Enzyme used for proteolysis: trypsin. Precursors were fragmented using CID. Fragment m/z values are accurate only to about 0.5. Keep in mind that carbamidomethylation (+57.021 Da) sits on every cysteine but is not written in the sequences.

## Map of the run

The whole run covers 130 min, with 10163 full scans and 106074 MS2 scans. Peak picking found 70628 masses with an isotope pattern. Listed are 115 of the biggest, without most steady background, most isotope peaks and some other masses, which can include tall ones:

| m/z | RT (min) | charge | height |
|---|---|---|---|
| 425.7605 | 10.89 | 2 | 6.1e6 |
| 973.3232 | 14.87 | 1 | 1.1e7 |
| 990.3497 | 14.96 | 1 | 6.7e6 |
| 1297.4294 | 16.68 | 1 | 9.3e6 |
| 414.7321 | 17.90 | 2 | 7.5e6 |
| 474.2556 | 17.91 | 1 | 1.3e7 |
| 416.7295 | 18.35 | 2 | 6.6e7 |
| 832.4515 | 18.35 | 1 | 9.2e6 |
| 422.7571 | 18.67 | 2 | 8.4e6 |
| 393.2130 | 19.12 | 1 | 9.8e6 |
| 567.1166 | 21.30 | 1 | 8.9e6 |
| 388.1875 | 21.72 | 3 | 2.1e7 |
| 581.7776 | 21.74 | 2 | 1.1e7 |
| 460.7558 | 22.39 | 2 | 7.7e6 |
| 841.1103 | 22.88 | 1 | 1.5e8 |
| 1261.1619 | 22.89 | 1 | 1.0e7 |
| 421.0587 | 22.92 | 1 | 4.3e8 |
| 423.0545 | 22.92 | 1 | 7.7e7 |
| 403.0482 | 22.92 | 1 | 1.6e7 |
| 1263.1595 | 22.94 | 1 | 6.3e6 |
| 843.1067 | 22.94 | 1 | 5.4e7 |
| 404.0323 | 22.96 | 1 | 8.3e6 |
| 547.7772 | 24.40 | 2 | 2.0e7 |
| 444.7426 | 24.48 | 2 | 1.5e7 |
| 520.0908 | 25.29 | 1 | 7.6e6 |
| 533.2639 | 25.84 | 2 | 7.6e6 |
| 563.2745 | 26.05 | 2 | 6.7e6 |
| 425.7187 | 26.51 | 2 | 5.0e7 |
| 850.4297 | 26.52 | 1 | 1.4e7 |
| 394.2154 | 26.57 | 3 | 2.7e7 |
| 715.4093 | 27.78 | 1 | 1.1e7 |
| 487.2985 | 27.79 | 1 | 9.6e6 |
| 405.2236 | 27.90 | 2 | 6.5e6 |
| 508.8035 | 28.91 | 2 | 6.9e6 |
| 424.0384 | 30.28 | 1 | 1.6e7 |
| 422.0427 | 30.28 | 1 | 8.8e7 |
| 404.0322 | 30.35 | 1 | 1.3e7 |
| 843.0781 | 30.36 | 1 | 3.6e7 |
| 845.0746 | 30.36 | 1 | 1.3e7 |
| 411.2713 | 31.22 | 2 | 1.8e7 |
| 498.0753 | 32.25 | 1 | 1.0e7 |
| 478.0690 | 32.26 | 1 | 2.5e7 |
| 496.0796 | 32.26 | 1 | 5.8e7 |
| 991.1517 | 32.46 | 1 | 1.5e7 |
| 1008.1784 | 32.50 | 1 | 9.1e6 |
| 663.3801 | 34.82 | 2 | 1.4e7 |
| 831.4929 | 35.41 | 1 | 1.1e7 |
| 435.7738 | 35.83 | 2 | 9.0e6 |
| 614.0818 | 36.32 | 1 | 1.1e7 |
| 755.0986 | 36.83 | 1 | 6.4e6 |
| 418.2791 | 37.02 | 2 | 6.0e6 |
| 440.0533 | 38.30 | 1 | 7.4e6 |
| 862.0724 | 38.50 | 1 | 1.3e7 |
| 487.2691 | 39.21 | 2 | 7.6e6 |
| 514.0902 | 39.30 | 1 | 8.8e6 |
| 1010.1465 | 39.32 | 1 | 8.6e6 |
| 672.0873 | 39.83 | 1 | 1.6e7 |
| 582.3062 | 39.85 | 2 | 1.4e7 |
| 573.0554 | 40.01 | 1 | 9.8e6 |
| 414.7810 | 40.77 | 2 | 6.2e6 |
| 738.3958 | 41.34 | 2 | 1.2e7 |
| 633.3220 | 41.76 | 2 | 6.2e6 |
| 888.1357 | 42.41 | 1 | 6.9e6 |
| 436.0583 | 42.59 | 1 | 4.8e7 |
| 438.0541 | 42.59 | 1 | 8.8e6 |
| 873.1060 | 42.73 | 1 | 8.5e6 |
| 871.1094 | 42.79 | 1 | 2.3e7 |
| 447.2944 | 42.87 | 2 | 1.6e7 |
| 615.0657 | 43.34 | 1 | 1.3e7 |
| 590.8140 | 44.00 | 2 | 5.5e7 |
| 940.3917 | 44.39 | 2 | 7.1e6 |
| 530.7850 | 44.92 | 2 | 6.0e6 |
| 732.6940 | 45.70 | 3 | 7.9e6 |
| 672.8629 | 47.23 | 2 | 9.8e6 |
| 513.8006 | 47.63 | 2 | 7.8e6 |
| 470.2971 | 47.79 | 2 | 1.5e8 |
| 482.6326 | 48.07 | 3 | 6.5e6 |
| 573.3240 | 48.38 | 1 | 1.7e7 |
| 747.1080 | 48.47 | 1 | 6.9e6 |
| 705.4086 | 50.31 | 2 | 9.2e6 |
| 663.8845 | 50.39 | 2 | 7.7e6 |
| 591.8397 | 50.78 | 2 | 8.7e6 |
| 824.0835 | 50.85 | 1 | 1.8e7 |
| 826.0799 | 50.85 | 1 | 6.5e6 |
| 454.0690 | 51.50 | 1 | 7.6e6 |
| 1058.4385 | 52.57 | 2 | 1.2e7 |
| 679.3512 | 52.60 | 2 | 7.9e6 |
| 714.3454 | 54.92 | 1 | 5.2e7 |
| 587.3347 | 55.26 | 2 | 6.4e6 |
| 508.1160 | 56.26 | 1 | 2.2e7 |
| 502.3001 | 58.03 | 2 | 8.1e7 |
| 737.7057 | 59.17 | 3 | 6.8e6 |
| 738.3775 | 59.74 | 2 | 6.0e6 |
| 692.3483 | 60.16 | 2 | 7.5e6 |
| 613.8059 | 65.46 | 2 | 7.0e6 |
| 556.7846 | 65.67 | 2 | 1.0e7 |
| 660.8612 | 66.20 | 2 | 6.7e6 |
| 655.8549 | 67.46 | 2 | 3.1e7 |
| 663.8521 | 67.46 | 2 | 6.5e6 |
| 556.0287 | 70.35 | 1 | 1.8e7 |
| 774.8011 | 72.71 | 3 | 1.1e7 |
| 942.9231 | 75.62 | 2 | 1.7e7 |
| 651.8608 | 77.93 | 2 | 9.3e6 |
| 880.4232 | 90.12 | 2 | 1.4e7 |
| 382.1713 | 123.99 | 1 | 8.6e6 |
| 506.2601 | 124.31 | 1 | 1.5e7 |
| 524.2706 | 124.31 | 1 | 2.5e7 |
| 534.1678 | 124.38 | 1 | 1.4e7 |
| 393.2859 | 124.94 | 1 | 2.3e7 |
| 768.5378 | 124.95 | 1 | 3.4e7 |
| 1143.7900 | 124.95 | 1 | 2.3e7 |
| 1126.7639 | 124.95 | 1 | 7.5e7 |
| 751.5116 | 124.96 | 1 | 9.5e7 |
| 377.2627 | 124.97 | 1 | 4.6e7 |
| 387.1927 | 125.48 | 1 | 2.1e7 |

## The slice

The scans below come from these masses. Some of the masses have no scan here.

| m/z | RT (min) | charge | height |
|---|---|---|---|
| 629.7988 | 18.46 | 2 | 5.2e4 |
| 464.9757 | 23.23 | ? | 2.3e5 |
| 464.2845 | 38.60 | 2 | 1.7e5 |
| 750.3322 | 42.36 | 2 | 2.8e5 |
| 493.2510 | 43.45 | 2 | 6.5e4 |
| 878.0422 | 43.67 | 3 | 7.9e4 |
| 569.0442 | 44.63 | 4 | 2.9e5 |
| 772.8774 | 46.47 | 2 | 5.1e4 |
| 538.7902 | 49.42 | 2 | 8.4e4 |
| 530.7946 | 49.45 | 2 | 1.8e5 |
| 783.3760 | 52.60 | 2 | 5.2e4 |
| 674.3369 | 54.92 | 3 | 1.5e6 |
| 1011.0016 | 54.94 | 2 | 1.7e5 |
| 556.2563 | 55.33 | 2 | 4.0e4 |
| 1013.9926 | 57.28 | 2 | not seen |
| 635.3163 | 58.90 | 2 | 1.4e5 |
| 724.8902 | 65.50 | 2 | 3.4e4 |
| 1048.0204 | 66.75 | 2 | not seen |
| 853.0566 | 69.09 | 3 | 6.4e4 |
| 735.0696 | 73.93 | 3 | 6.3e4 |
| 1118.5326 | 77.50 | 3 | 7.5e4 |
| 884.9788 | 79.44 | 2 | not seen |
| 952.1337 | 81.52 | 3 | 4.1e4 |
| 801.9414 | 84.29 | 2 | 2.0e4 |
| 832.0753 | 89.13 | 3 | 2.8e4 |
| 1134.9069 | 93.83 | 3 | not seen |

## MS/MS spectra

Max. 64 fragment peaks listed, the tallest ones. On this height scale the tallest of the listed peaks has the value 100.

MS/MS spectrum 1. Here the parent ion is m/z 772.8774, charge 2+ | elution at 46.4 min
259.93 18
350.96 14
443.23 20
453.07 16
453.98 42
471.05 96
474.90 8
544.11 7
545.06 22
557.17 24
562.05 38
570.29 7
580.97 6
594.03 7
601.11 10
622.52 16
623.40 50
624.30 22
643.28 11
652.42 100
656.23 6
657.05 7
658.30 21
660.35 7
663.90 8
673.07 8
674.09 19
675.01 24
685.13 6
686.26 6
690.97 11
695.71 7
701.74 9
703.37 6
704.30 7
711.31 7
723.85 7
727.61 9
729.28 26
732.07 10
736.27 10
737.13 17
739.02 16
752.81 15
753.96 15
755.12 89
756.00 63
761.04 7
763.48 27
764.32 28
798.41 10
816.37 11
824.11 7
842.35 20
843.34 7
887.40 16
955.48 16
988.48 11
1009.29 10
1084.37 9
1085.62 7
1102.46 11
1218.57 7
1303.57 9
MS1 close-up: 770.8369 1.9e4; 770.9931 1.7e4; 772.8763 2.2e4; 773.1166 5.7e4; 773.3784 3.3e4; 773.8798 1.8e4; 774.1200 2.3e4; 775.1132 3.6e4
Putative peptide: GCDASVLLATNPGGGR
Probability: 90%
Fragment assignments: y5 (443.23); y6 +N (557.17); y7 +T (658.30); y8 +A (729.28); y9 +L (842.35); y10 +L (955.48); b7 (703.37); b8 +L (816.37); b9 +A (887.40); b10 +T (988.48); b11 +N (1102.46); y8-H2O (711.31); b7-H2O (685.13); b7-NH3 (686.26); b8-H2O (798.41); b11-H2O (1084.37); y9 M+1 (843.34)

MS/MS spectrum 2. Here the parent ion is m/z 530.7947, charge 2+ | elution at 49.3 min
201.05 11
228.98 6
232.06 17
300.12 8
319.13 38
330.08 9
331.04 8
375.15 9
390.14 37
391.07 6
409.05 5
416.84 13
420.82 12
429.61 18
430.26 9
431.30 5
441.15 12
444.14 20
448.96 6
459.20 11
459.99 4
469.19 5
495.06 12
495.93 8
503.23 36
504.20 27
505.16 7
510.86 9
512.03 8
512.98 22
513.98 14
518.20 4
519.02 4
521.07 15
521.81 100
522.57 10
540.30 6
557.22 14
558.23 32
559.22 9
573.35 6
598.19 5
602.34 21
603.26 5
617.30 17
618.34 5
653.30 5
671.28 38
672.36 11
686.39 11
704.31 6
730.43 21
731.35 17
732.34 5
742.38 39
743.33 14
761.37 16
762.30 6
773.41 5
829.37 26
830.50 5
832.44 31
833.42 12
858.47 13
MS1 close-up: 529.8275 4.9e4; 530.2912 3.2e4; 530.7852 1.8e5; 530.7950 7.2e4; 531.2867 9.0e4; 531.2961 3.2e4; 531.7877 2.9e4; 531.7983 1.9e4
Putative peptide: AMQLIESIR
Probability: 99%
Fragment assignments: y3 +SIR (375.15); y4 +E (504.20); y5 +I (617.30); y6 +L (730.43); y7 +Q (858.47); b3 +AMQ (331.04); b4 +L (444.14); b5 +I (557.22); b6 +E (686.39); b7 +S (773.41); b5-NH3 (540.30); precursor-H2O++ (521.81); y4 M+1 (505.16); y5 M+1 (618.34)

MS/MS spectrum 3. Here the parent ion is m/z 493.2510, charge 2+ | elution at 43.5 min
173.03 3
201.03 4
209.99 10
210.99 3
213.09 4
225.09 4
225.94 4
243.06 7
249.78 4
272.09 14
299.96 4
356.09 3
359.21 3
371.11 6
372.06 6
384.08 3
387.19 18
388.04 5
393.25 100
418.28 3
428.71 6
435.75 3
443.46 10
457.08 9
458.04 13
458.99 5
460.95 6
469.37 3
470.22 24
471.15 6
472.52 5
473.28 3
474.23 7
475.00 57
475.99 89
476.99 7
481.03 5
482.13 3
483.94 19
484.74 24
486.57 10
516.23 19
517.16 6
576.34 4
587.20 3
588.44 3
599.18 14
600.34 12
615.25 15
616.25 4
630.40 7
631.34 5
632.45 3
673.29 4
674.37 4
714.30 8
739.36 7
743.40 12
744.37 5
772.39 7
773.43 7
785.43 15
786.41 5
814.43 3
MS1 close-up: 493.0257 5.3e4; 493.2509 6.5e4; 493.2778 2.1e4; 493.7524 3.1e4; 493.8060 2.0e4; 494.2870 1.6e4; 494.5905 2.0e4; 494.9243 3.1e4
Putative peptide: (ac)-SLQVEDPR
Probability: 99%
Fragment assignments: y2 +PR (272.09); y3 +D (387.19); y4 +E (516.23); y5 +V (615.25); y6 +Q (743.40); b2 +(ac)-SL (243.06); b3 +Q (371.11); b4 +V (470.22); b5 +E (599.18); b6 +D (714.30); b2-H2O (225.09); y3 M+1 (388.04); b4 M+1 (471.15); y4 M+1 (517.16); y5 M+1 (616.25); y6 M+1 (744.37)

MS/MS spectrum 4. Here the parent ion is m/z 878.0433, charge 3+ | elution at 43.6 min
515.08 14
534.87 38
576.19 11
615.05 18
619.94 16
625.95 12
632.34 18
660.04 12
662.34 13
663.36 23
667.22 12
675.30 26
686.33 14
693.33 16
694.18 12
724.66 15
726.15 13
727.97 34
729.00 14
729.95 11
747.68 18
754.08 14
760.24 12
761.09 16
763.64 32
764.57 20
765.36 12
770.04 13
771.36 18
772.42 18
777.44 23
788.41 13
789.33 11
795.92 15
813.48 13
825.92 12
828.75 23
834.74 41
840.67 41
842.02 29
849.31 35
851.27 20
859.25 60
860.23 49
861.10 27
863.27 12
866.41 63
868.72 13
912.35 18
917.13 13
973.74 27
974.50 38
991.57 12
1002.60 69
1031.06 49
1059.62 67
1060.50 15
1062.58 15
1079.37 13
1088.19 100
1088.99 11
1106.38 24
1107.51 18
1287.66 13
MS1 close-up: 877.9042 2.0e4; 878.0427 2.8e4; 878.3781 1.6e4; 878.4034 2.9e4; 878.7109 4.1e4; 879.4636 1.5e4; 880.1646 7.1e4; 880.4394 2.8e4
Putative peptide: (ac)-ADDNGGGGDDYVSEAVRPEGDTHTR
Probability: 99%
Fragment assignments: y8 (912.35); y9++ +R (534.87); y11++ +AV (619.94); y13++ +SE (727.97); y14++ +V (777.44); y15++ +Y (859.25); y19++ (1031.06); y20++ +G (1059.62); y21++ +G (1088.19); y22+++ +N (763.64); y24+++ +DD (840.67); b5 (515.08); b11 (1079.37); y6 or b8 (686.33); y18++ or b20++ (1002.60)

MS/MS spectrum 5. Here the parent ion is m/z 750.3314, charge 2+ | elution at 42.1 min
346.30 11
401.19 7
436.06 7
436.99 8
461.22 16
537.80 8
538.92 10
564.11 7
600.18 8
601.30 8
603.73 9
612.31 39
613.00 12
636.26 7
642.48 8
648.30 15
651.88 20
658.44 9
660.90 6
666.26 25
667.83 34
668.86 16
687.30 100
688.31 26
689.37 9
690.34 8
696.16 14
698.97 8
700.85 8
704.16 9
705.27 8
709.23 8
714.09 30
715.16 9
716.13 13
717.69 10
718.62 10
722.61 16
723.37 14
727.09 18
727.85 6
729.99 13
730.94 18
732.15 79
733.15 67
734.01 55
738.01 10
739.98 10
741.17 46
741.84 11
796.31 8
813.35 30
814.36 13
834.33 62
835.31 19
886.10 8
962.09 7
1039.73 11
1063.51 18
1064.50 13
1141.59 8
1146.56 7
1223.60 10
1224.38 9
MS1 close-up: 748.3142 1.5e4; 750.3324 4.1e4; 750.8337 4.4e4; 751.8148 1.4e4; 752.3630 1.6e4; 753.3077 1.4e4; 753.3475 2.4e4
Putative peptide: YLCTQFPEDGNR
Probability: 99%
Fragment assignments: y3 +GNR (346.30); y4 +D (461.22); y6 +PE (687.30); y7 +F (834.33); y9 +TQ (1063.51); y10 +C (1223.60); y10++ (612.31); b5 (666.26); b6 +F (813.35); b5-H2O (648.30); b6-NH3 (796.31); precursor-H2O++ (741.17); y6 M+1 (688.31); b6 M+1 (814.36); y7 M+1 (835.31); y9 M+1 (1064.50)

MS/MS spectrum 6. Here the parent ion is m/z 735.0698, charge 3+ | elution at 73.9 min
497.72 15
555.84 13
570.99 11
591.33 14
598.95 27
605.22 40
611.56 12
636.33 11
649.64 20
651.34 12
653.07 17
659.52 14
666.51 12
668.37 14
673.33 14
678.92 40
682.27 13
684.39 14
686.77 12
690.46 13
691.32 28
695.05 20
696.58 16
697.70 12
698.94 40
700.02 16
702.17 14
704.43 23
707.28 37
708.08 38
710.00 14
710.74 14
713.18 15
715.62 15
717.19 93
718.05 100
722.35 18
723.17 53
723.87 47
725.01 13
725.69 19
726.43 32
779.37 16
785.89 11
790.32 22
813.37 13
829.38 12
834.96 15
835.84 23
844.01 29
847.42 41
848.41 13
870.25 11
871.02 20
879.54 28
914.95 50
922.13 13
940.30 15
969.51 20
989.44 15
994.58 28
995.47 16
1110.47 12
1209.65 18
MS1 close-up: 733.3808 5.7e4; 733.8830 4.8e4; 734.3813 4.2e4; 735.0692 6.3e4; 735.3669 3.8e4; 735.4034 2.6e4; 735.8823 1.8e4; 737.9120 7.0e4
Putative peptide: ILESQLQQIGVFGVNDTITK
Probability: 90%
Fragment assignments: y6 (691.32); y7 +V (790.32); y8 +G (847.42); y9 +F (994.58); y13++ (696.58); b6 (684.39); b10 (1110.47); b10++ (555.84); b11 +V (1209.65); b11++ (605.22); b12++ +F (678.92); b13++ +G (707.28); b17++ (922.13); y6-H2O (673.33); y8-H2O (829.38); y8 M+1 (848.41); y9 M+1 (995.47)

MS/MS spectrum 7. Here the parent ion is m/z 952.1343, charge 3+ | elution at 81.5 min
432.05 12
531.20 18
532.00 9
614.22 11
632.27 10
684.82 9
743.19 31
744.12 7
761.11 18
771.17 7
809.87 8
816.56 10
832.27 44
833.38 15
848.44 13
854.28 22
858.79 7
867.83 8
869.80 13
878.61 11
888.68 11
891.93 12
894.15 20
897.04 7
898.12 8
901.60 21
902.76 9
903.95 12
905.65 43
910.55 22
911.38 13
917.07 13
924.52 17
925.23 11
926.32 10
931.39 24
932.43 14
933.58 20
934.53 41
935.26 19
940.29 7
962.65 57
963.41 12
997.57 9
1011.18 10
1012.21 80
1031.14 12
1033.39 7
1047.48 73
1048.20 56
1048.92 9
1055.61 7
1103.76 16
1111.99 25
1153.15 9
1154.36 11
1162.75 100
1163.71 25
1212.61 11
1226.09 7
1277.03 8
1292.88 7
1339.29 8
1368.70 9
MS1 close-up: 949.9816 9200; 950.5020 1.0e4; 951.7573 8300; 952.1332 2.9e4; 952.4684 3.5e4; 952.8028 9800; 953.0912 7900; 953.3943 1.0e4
Putative peptide: (ac)-MEEVTEAVNNLTIAEGAAATAGAEGHKK
Probability: 90%
Fragment assignments: y15 (1368.70); y15++ (684.82); y18++ +LTI (848.44); y19++ +N (905.65); y20++ +N (962.65); y21++ +V (1012.21); y22++ +A (1047.48); y23++ +E (1111.99); y24++ +T (1162.75); y25++ +V (1212.61); y26++ +E (1277.03); b3 +(ac)-MEE (432.05); b4 +V (531.20); b5 +T (632.27); b6 +E (761.11); b7 +A (832.27); b8 +V (931.39); b5-H2O (614.22); b6-H2O (743.19); b18-H2O++ (934.53); b6-H2O M+1 (744.12); b7 M+1 (833.38); b8 M+1 (932.43)

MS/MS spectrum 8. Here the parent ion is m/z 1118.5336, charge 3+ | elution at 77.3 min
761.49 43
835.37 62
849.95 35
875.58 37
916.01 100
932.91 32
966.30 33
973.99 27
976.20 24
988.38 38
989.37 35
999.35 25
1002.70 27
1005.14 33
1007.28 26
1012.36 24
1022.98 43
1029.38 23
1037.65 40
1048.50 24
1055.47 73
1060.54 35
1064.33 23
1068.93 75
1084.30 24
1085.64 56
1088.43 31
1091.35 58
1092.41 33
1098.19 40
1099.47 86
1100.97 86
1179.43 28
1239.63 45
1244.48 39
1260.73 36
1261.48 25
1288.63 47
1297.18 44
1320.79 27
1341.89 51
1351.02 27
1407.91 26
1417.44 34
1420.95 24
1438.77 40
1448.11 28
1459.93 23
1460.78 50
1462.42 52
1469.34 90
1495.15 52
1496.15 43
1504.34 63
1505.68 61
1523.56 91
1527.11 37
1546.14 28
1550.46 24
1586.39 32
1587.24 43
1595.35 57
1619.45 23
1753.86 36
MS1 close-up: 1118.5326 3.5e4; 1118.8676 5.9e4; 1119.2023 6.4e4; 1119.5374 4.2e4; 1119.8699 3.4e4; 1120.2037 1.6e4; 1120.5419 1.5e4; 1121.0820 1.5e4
Putative peptide: STLDPSAYGDQSSTITEDQIQQNLEDGLTVK
Probability: 90%
Fragment assignments: y7 (761.49); y9 +NL (988.38); y11 +QQ (1244.48); y16++ (916.01); y18++ +TI (1022.98); y24++ (1341.89); y26++ +SA (1420.95); y27++ +P (1469.34); y28++ +D (1527.11); b8 (835.37); b10 +GD (1007.28); b15 (1523.56); b17 +TE (1753.86); b19++ +DQ (999.35); b20++ +I (1055.47); b24++ (1297.18); b27++ +EDG (1448.11); b28++ +L (1504.34)

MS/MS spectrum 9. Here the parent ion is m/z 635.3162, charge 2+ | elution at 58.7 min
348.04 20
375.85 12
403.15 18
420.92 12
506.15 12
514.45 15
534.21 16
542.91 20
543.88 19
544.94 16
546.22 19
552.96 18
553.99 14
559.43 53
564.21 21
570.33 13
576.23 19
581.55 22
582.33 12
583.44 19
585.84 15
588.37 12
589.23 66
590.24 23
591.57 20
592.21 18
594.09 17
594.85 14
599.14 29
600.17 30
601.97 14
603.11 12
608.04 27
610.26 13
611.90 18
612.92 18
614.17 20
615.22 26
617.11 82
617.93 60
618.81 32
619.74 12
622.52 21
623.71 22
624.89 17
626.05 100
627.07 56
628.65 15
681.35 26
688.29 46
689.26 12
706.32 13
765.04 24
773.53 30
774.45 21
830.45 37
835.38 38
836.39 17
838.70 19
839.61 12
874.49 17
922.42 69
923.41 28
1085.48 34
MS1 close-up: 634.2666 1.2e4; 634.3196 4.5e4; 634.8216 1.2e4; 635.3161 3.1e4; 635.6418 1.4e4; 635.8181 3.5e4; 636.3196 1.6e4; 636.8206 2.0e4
Putative peptide: SPYSFVWAGAGK
Probability: 99%
Fragment assignments: y5 (403.15); y6 +W (589.23); y7 +V (688.29); y8 +F (835.38); y9 +S (922.42); y10 +Y (1085.48); b3 +SPY (348.04); b6 +SFV (681.35); b5-H2O (564.21); precursor-H2O++ (626.05); y6 M+1 (590.24); y7 M+1 (689.26); y8 M+1 (836.39); y9 M+1 (923.41)

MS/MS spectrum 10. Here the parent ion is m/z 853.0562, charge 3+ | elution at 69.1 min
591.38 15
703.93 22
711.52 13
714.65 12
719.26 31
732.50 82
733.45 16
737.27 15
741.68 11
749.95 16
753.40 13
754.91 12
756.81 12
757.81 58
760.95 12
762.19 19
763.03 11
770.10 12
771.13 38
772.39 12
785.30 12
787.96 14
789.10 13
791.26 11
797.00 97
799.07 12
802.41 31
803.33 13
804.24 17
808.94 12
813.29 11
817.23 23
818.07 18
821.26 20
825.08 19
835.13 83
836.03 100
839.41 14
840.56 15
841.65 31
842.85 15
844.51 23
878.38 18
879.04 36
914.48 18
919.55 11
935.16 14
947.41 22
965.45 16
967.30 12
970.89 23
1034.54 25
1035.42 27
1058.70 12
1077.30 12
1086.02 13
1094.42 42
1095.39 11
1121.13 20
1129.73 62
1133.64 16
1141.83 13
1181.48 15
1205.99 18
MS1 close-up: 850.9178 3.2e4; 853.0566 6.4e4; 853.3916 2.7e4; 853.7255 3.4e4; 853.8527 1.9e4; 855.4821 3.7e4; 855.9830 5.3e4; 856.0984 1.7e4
Putative peptide: DAISTENAYEGPQFSDLDESLQK
Probability: 99%
Fragment assignments: y6 (719.26); y8 +DL (947.41); y9 +S (1034.54); y10 +F (1181.48); y12++ +PQ (703.93); y13++ +G (732.50); y14++ +E (797.00); y15++ +Y (878.38); y17++ +NA (970.89); y18++ +E (1035.42); y20++ +ST (1129.73); b8 (802.41); b9 +Y (965.45); b10 +E (1094.42); b22++ (1205.99); b8-NH3 (785.30); b8 M+1 (803.33); b10 M+1 (1095.39)

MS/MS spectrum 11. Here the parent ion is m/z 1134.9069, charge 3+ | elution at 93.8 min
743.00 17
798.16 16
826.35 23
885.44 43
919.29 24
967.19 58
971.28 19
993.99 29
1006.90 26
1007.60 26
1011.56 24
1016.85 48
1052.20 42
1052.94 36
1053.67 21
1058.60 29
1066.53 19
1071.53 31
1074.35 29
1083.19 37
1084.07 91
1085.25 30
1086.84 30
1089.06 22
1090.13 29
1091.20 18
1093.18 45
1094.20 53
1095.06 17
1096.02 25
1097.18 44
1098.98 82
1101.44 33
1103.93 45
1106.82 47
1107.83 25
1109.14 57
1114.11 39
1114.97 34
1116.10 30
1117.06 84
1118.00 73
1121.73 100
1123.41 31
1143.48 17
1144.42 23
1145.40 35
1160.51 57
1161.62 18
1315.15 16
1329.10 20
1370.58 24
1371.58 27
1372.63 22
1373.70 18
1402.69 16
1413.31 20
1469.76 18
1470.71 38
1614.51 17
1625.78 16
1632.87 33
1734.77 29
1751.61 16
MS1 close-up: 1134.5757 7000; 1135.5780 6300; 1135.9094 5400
Putative peptide: VLIDNIEEYAPIVYTPTVGAVCQNYSGLFR as its M+1 isotope
Probability: 85%
Fragment assignments: y9 (1144.42); y12 +GAV (1371.58); y13 +V (1470.71); y16++ +TPT (885.44); y17++ +Y (967.19); y18++ +V (1016.85); y20++ +PI (1121.73); b10 (1160.51); b12 +PI (1370.58); b13 +V (1469.76); b14 +Y (1632.87); b29++ (1614.51); b10-NH3 (1143.48); b9-H2O or b20-H2O++ (1071.53); b10 M+1 (1161.62); y12 M+1 (1372.63)

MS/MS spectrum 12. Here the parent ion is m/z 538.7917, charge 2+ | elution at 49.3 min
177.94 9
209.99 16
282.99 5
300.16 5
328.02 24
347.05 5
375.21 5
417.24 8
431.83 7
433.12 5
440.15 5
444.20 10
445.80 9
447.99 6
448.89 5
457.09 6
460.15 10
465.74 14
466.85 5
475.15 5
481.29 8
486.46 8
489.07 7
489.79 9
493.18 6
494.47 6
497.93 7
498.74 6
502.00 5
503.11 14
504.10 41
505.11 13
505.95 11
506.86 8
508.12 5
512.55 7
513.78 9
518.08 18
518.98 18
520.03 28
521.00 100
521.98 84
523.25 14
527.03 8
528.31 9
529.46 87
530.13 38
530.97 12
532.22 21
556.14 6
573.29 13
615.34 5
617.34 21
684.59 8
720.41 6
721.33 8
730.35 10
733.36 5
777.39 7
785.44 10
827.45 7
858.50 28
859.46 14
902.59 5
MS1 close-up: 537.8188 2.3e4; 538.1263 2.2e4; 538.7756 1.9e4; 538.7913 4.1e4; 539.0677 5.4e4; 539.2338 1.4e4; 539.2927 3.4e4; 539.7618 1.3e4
Relative to scan 2, this peptide measures about 15.99 Da heavier. The peaks in common include scan 2's y3, y4, y5, y6 and y7. Shifted by that mass: that scan's b3 to 347.05, b4 to 460.15, b5 to 573.29.
Putative peptide: AM(ox)QLIESIR
Probability: 99%
Fragment assignments: y3 +SIR (375.21); y4 +E (504.10); y5 +I (617.34); y6 +L (730.35); y7 +Q (858.50); b3 +AM(ox)Q (347.05); b4 +L (460.15); b5 +I (573.29); b5-NH3 (556.14); precursor-H2O++ (529.46); y4 M+1 (505.11); y7 M+1 (859.46)

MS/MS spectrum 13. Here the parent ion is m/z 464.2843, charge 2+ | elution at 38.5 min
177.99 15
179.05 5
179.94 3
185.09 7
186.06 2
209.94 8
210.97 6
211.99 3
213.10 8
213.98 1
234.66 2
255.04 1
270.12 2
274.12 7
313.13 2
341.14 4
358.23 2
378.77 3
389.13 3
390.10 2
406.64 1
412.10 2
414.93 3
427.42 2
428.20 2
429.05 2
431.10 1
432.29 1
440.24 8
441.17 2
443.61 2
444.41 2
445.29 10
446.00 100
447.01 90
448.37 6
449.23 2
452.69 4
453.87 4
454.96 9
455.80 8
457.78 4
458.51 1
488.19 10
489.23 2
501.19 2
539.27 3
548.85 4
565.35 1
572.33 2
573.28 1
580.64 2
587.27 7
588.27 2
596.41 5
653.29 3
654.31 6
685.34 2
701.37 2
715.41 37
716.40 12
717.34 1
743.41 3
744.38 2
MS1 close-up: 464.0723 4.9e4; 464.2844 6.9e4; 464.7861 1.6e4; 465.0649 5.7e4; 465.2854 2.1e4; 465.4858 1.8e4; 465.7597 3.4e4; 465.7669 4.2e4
Putative peptide: VIGAVVDVR
Probability: 99%
Fragment assignments: y2 +VR (274.12); y3 +D (389.13); y4 +V (488.19); y5 +V (587.27); y7 +GA (715.41); y7++ (358.23); b2 +VI (213.10); b4 +GA (341.14); b5 +V (440.24); b6 +V (539.27); b7 +D (654.31); a2 (185.09); a4 (313.13); precursor-H2O++ (454.96); b5 M+1 (441.17); y4 M+1 (489.23); y5 M+1 (588.27); y7 M+1 (716.40)

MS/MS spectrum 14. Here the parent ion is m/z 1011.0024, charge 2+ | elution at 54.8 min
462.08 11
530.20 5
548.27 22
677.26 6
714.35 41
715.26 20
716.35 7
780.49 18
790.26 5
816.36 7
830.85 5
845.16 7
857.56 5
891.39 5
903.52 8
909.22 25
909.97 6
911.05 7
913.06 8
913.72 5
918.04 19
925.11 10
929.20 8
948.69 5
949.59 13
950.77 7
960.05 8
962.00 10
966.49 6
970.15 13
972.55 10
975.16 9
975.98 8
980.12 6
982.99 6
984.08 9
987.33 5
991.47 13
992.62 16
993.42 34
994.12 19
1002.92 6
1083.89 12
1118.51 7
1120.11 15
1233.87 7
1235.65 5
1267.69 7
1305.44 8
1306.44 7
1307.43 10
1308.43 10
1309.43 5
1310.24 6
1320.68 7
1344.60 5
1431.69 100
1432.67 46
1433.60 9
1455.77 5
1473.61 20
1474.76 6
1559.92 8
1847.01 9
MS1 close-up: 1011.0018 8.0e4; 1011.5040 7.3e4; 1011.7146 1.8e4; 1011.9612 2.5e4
Putative peptide: ADQFKPSEQVTLEPFER
Probability: 99%
Fragment assignments: y4 (548.27); y5 +E (677.26); y6 +L (790.26); y7 +T (891.39); y9 +QV (1118.51); y12 +PSE (1431.69); y13 +K (1559.92); y13++ (780.49); y15++ +QF (918.04); b4 (462.08); b8 (903.52); b12 (1344.60); b13 +E (1473.61); b16 +PFE (1847.01); y4-H2O (530.20); y8-H2O (972.55); y16-H2O++ (966.49); b13-H2O (1455.77); y12 M+1 (1432.67); b13 M+1 (1474.76)

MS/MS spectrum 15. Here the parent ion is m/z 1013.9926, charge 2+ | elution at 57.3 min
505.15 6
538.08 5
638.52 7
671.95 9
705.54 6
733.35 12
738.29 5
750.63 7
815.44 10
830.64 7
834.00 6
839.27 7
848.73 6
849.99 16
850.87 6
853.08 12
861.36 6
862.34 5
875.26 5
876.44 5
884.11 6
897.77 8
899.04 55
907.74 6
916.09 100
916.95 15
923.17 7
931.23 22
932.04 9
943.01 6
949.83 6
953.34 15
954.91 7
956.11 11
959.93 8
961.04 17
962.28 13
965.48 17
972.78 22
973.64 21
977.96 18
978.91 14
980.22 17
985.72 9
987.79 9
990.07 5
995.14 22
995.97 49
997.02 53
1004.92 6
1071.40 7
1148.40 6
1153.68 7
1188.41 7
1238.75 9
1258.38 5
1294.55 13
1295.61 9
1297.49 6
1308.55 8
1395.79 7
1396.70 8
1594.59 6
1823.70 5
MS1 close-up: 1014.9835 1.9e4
Putative peptide: SALCEATGANVSEVSYAIGK
Probability: 45%
Fragment assignments: y9 (953.34); y13 (1294.55); y14 +T (1395.79); b7 (733.35); b9 +GA (861.36); b18 (1823.70); y11-H2O (1148.40); precursor-H2O++ (1004.92); y13 M+1 (1295.61)

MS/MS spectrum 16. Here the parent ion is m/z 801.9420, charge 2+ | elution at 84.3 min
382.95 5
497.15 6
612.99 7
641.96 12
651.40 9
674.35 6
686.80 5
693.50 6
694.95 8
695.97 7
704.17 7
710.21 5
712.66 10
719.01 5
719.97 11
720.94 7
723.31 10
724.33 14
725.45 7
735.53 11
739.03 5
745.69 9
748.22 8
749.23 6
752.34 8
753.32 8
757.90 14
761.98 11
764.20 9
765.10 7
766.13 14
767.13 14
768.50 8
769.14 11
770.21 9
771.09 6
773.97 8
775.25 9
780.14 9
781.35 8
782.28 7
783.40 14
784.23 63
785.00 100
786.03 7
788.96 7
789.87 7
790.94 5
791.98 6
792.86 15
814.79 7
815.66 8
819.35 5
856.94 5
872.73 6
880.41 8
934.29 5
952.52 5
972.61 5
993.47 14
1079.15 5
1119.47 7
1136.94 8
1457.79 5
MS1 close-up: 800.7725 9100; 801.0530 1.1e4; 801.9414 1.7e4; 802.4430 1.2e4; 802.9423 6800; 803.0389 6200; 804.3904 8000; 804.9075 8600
Putative peptide: TFFAAAILAMRHPR as its M+1 isotope
Probability: 55%
Fragment assignments: y6 (767.13); y7 +L (880.41); y8 +I (993.47)

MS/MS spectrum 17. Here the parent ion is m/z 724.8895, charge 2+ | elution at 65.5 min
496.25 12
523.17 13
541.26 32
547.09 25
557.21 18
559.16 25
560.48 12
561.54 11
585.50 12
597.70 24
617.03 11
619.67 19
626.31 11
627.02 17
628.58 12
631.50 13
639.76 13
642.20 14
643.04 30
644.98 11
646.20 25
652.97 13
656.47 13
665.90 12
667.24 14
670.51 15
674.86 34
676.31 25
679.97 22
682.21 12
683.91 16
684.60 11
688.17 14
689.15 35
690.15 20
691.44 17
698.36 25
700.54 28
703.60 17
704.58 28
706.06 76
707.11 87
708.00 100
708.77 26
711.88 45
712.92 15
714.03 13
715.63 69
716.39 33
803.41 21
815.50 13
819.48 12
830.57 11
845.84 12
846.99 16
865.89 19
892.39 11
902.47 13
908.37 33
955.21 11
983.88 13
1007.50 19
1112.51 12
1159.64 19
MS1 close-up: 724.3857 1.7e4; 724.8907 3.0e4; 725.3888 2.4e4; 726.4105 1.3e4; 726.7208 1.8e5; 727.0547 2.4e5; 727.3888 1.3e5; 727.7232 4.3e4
Putative peptide: AVSAIVYVVDAADR
Probability: 99%
Fragment assignments: y5 (547.09); y6 +V (646.20); y8 +YV (908.37); y9 +V (1007.50); y13++ (689.15); b6 (541.26); b8 +YV (803.41); b9 +V (902.47); b12 +DAA (1159.64); b6-H2O (523.17); precursor-H2O++ (715.63)

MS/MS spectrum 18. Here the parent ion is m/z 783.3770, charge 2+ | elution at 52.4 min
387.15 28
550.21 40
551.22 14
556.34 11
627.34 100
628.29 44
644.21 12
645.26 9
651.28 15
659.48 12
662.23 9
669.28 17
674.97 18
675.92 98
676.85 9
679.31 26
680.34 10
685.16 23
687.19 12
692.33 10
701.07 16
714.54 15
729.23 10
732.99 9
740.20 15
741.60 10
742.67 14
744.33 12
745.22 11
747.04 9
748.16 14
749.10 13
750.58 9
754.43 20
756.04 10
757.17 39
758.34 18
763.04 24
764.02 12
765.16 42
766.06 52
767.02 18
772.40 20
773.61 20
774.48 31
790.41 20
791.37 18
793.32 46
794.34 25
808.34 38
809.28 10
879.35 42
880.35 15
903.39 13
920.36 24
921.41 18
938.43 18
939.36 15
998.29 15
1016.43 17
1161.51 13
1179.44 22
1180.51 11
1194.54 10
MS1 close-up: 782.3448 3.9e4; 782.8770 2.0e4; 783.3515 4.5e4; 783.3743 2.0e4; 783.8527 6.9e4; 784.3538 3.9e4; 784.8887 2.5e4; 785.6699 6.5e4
Putative peptide: ELGSCDLYPQNLR as its M+1 isotope
Probability: 85%
Fragment assignments: y5 (627.34); y6 +Y (790.41); y7 +L (903.39); b4 (387.15); b6 +CD (662.23); b8 +LY (938.43); y9-NH3 (1161.51); b6-H2O (644.21); b8-H2O (920.36); y5 M+1 (628.29); b8-H2O M+1 (921.41)

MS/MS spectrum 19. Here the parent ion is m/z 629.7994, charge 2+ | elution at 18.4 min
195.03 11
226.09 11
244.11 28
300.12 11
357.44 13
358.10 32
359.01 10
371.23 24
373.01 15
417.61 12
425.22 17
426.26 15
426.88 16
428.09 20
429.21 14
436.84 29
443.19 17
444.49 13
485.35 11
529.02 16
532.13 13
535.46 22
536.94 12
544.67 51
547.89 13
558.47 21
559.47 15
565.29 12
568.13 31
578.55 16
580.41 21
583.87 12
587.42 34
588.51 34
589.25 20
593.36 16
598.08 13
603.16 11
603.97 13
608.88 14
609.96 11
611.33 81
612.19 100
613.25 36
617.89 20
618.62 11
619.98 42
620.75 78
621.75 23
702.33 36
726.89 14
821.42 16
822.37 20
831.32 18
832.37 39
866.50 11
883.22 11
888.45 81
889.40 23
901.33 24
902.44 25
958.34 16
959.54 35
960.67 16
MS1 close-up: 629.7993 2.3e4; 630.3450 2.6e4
Putative peptide: AVEAGEDSAAGPGK
Probability: 99%
Fragment assignments: y4 (358.10); y7 +SAA (587.42); y8 +D (702.33); y9 +E (831.32); y10 +G (888.45); y11 +A (959.54); y12++ +E (544.67); b3 +AVE (300.12); b4 +A (371.23); b5 +G (428.09); b10 (901.33); b11 +G (958.34); precursor-H2O++ (620.75); y4 M+1 (359.01); y10 M+1 (889.40); y11 M+1 (960.67)

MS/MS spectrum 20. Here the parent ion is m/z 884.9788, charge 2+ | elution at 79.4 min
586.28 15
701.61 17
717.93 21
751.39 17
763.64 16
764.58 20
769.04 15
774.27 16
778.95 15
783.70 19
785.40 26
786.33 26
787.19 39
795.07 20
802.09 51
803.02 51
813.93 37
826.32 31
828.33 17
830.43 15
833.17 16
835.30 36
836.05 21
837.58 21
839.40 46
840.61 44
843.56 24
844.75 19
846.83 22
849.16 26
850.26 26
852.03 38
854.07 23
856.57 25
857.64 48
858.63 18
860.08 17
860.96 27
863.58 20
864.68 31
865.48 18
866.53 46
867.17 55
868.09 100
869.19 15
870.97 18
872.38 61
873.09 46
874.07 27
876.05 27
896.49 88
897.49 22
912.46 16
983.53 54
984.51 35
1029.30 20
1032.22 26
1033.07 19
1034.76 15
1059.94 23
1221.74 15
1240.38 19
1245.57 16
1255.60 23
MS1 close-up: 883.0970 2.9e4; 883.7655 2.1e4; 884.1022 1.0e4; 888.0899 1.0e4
Putative peptide: ELAAEAEASGPILDLLR as its M+1 isotope
Probability: 45%
Fragment assignments: y7 (839.40); y8 +G (896.49); y9 +S (983.53); b8 (785.40); b9 +S (872.38); y8 M+1 (897.49); y9 M+1 (984.51)

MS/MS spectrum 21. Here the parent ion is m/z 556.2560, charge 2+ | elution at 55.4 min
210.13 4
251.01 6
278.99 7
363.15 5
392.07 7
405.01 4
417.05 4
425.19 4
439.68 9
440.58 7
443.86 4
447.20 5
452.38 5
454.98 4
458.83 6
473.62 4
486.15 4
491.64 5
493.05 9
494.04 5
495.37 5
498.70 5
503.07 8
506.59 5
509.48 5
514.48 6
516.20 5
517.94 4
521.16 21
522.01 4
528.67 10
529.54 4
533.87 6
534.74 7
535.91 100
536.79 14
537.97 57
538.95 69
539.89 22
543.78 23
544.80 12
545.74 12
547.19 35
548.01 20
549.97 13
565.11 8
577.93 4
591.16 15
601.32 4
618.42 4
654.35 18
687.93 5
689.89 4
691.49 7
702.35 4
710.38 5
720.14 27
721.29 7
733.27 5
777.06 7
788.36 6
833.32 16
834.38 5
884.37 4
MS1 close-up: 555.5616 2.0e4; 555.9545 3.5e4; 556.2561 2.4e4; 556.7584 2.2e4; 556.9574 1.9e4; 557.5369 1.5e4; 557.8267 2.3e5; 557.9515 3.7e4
Putative peptide: DYLEWTER
Probability: 95%
Fragment assignments: y4 (591.16); y5 +E (720.14); y6 +L (833.32); b2 +DY (278.99); b3 +L (392.07); b4 +E (521.16); b4-H2O (503.07); a2 (251.01); precursor-H2O++ (547.19); b4 M+1 (522.01); y5 M+1 (721.29); y6 M+1 (834.38)

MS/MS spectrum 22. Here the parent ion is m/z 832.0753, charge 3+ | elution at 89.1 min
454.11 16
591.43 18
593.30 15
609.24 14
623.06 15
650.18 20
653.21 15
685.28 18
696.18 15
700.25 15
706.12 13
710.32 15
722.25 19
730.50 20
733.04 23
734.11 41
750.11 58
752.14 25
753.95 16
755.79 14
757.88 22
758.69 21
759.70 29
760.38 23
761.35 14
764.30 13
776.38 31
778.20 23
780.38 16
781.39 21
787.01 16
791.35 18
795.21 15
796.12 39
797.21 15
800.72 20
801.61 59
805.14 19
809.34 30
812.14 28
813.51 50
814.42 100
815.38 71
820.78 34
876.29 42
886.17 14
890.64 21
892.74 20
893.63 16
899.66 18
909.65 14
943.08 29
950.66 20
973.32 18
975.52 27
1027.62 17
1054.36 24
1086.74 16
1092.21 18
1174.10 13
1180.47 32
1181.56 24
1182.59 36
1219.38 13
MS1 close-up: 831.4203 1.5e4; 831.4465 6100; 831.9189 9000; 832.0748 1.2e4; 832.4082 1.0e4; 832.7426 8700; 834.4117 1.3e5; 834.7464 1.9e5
Putative peptide: EAM(ox)DKGELVSDDLVVGIIDEAMK as its M+1 isotope
Probability: 80%
Fragment assignments: y5 (593.30); y8 +GII (876.29); y9 +V (975.52); y22++ (1182.59); b5 (591.43); b15++ (809.34)

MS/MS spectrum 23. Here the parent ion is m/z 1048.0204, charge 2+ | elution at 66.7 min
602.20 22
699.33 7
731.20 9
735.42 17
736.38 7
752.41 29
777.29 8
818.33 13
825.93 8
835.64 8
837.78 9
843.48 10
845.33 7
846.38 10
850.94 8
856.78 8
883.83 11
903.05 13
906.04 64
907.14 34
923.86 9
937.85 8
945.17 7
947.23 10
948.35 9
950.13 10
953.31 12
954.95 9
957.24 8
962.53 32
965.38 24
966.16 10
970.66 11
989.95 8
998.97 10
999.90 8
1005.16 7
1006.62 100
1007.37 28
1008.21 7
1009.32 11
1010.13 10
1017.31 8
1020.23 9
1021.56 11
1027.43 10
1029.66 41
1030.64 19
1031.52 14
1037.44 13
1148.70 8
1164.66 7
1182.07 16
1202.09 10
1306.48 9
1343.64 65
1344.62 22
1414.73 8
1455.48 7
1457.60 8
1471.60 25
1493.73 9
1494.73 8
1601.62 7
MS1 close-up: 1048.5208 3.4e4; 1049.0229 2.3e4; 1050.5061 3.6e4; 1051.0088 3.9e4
Putative peptide: GNLPLEGAPTVVESEPWDGK
Probability: 99%
Fragment assignments: y5 (602.20); y6 +E (731.20); y7 +S (818.33); y8 +E (947.23); y12 (1343.64); y13 +A (1414.73); y14 +G (1471.60); y17++ +PLE (906.04); y18++ +L (962.53); b8 (752.41); b12 (1148.70); b15 +ESE (1493.73); a11 (1021.56); y12 M+1 (1344.62); b15 M+1 (1494.73)

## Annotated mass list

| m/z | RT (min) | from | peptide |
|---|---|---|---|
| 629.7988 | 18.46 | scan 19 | AVEAGEDSAAGPGK |
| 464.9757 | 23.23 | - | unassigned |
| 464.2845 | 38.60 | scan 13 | VIGAVVDVR |
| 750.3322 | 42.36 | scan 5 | YLCTQFPEDGNR |
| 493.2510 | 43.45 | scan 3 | (ac)-SLQVEDPR |
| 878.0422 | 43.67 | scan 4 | (ac)-ADDNGGGGDDYVSEAVRPEGDTHTR |
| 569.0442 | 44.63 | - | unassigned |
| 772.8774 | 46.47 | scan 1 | GCDASVLLATNPGGGR |
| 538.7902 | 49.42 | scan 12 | AM(ox)QLIESIR |
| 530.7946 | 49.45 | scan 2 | AMQLIESIR |
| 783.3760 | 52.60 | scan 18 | ELGSCDLYPQNLR as its M+1 isotope |
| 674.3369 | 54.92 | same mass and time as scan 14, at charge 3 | ADQFKPSEQVTLEPFER |
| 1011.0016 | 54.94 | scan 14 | ADQFKPSEQVTLEPFER |
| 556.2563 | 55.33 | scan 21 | DYLEWTER |
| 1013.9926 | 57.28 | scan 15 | SALCEATGANVSEVSYAIGK (only a guess) |
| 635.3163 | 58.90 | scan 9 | SPYSFVWAGAGK |
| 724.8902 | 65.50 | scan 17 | AVSAIVYVVDAADR |
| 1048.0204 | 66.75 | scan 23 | GNLPLEGAPTVVESEPWDGK |
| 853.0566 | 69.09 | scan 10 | DAISTENAYEGPQFSDLDESLQK |
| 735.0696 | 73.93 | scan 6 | ILESQLQQIGVFGVNDTITK |
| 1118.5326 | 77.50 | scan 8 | STLDPSAYGDQSSTITEDQIQQNLEDGLTVK |
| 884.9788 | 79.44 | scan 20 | ELAAEAEASGPILDLLR as its M+1 isotope (only a guess) |
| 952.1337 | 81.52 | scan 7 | (ac)-MEEVTEAVNNLTIAEGAAATAGAEGHKK |
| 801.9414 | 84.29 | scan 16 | TFFAAAILAMRHPR as its M+1 isotope (uncertain) |
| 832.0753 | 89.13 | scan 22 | EAM(ox)DKGELVSDDLVVGIIDEAMK as its M+1 isotope (uncertain) |
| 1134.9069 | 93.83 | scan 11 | VLIDNIEEYAPIVYTPTVGAVCQNYSGLFR as its M+1 isotope |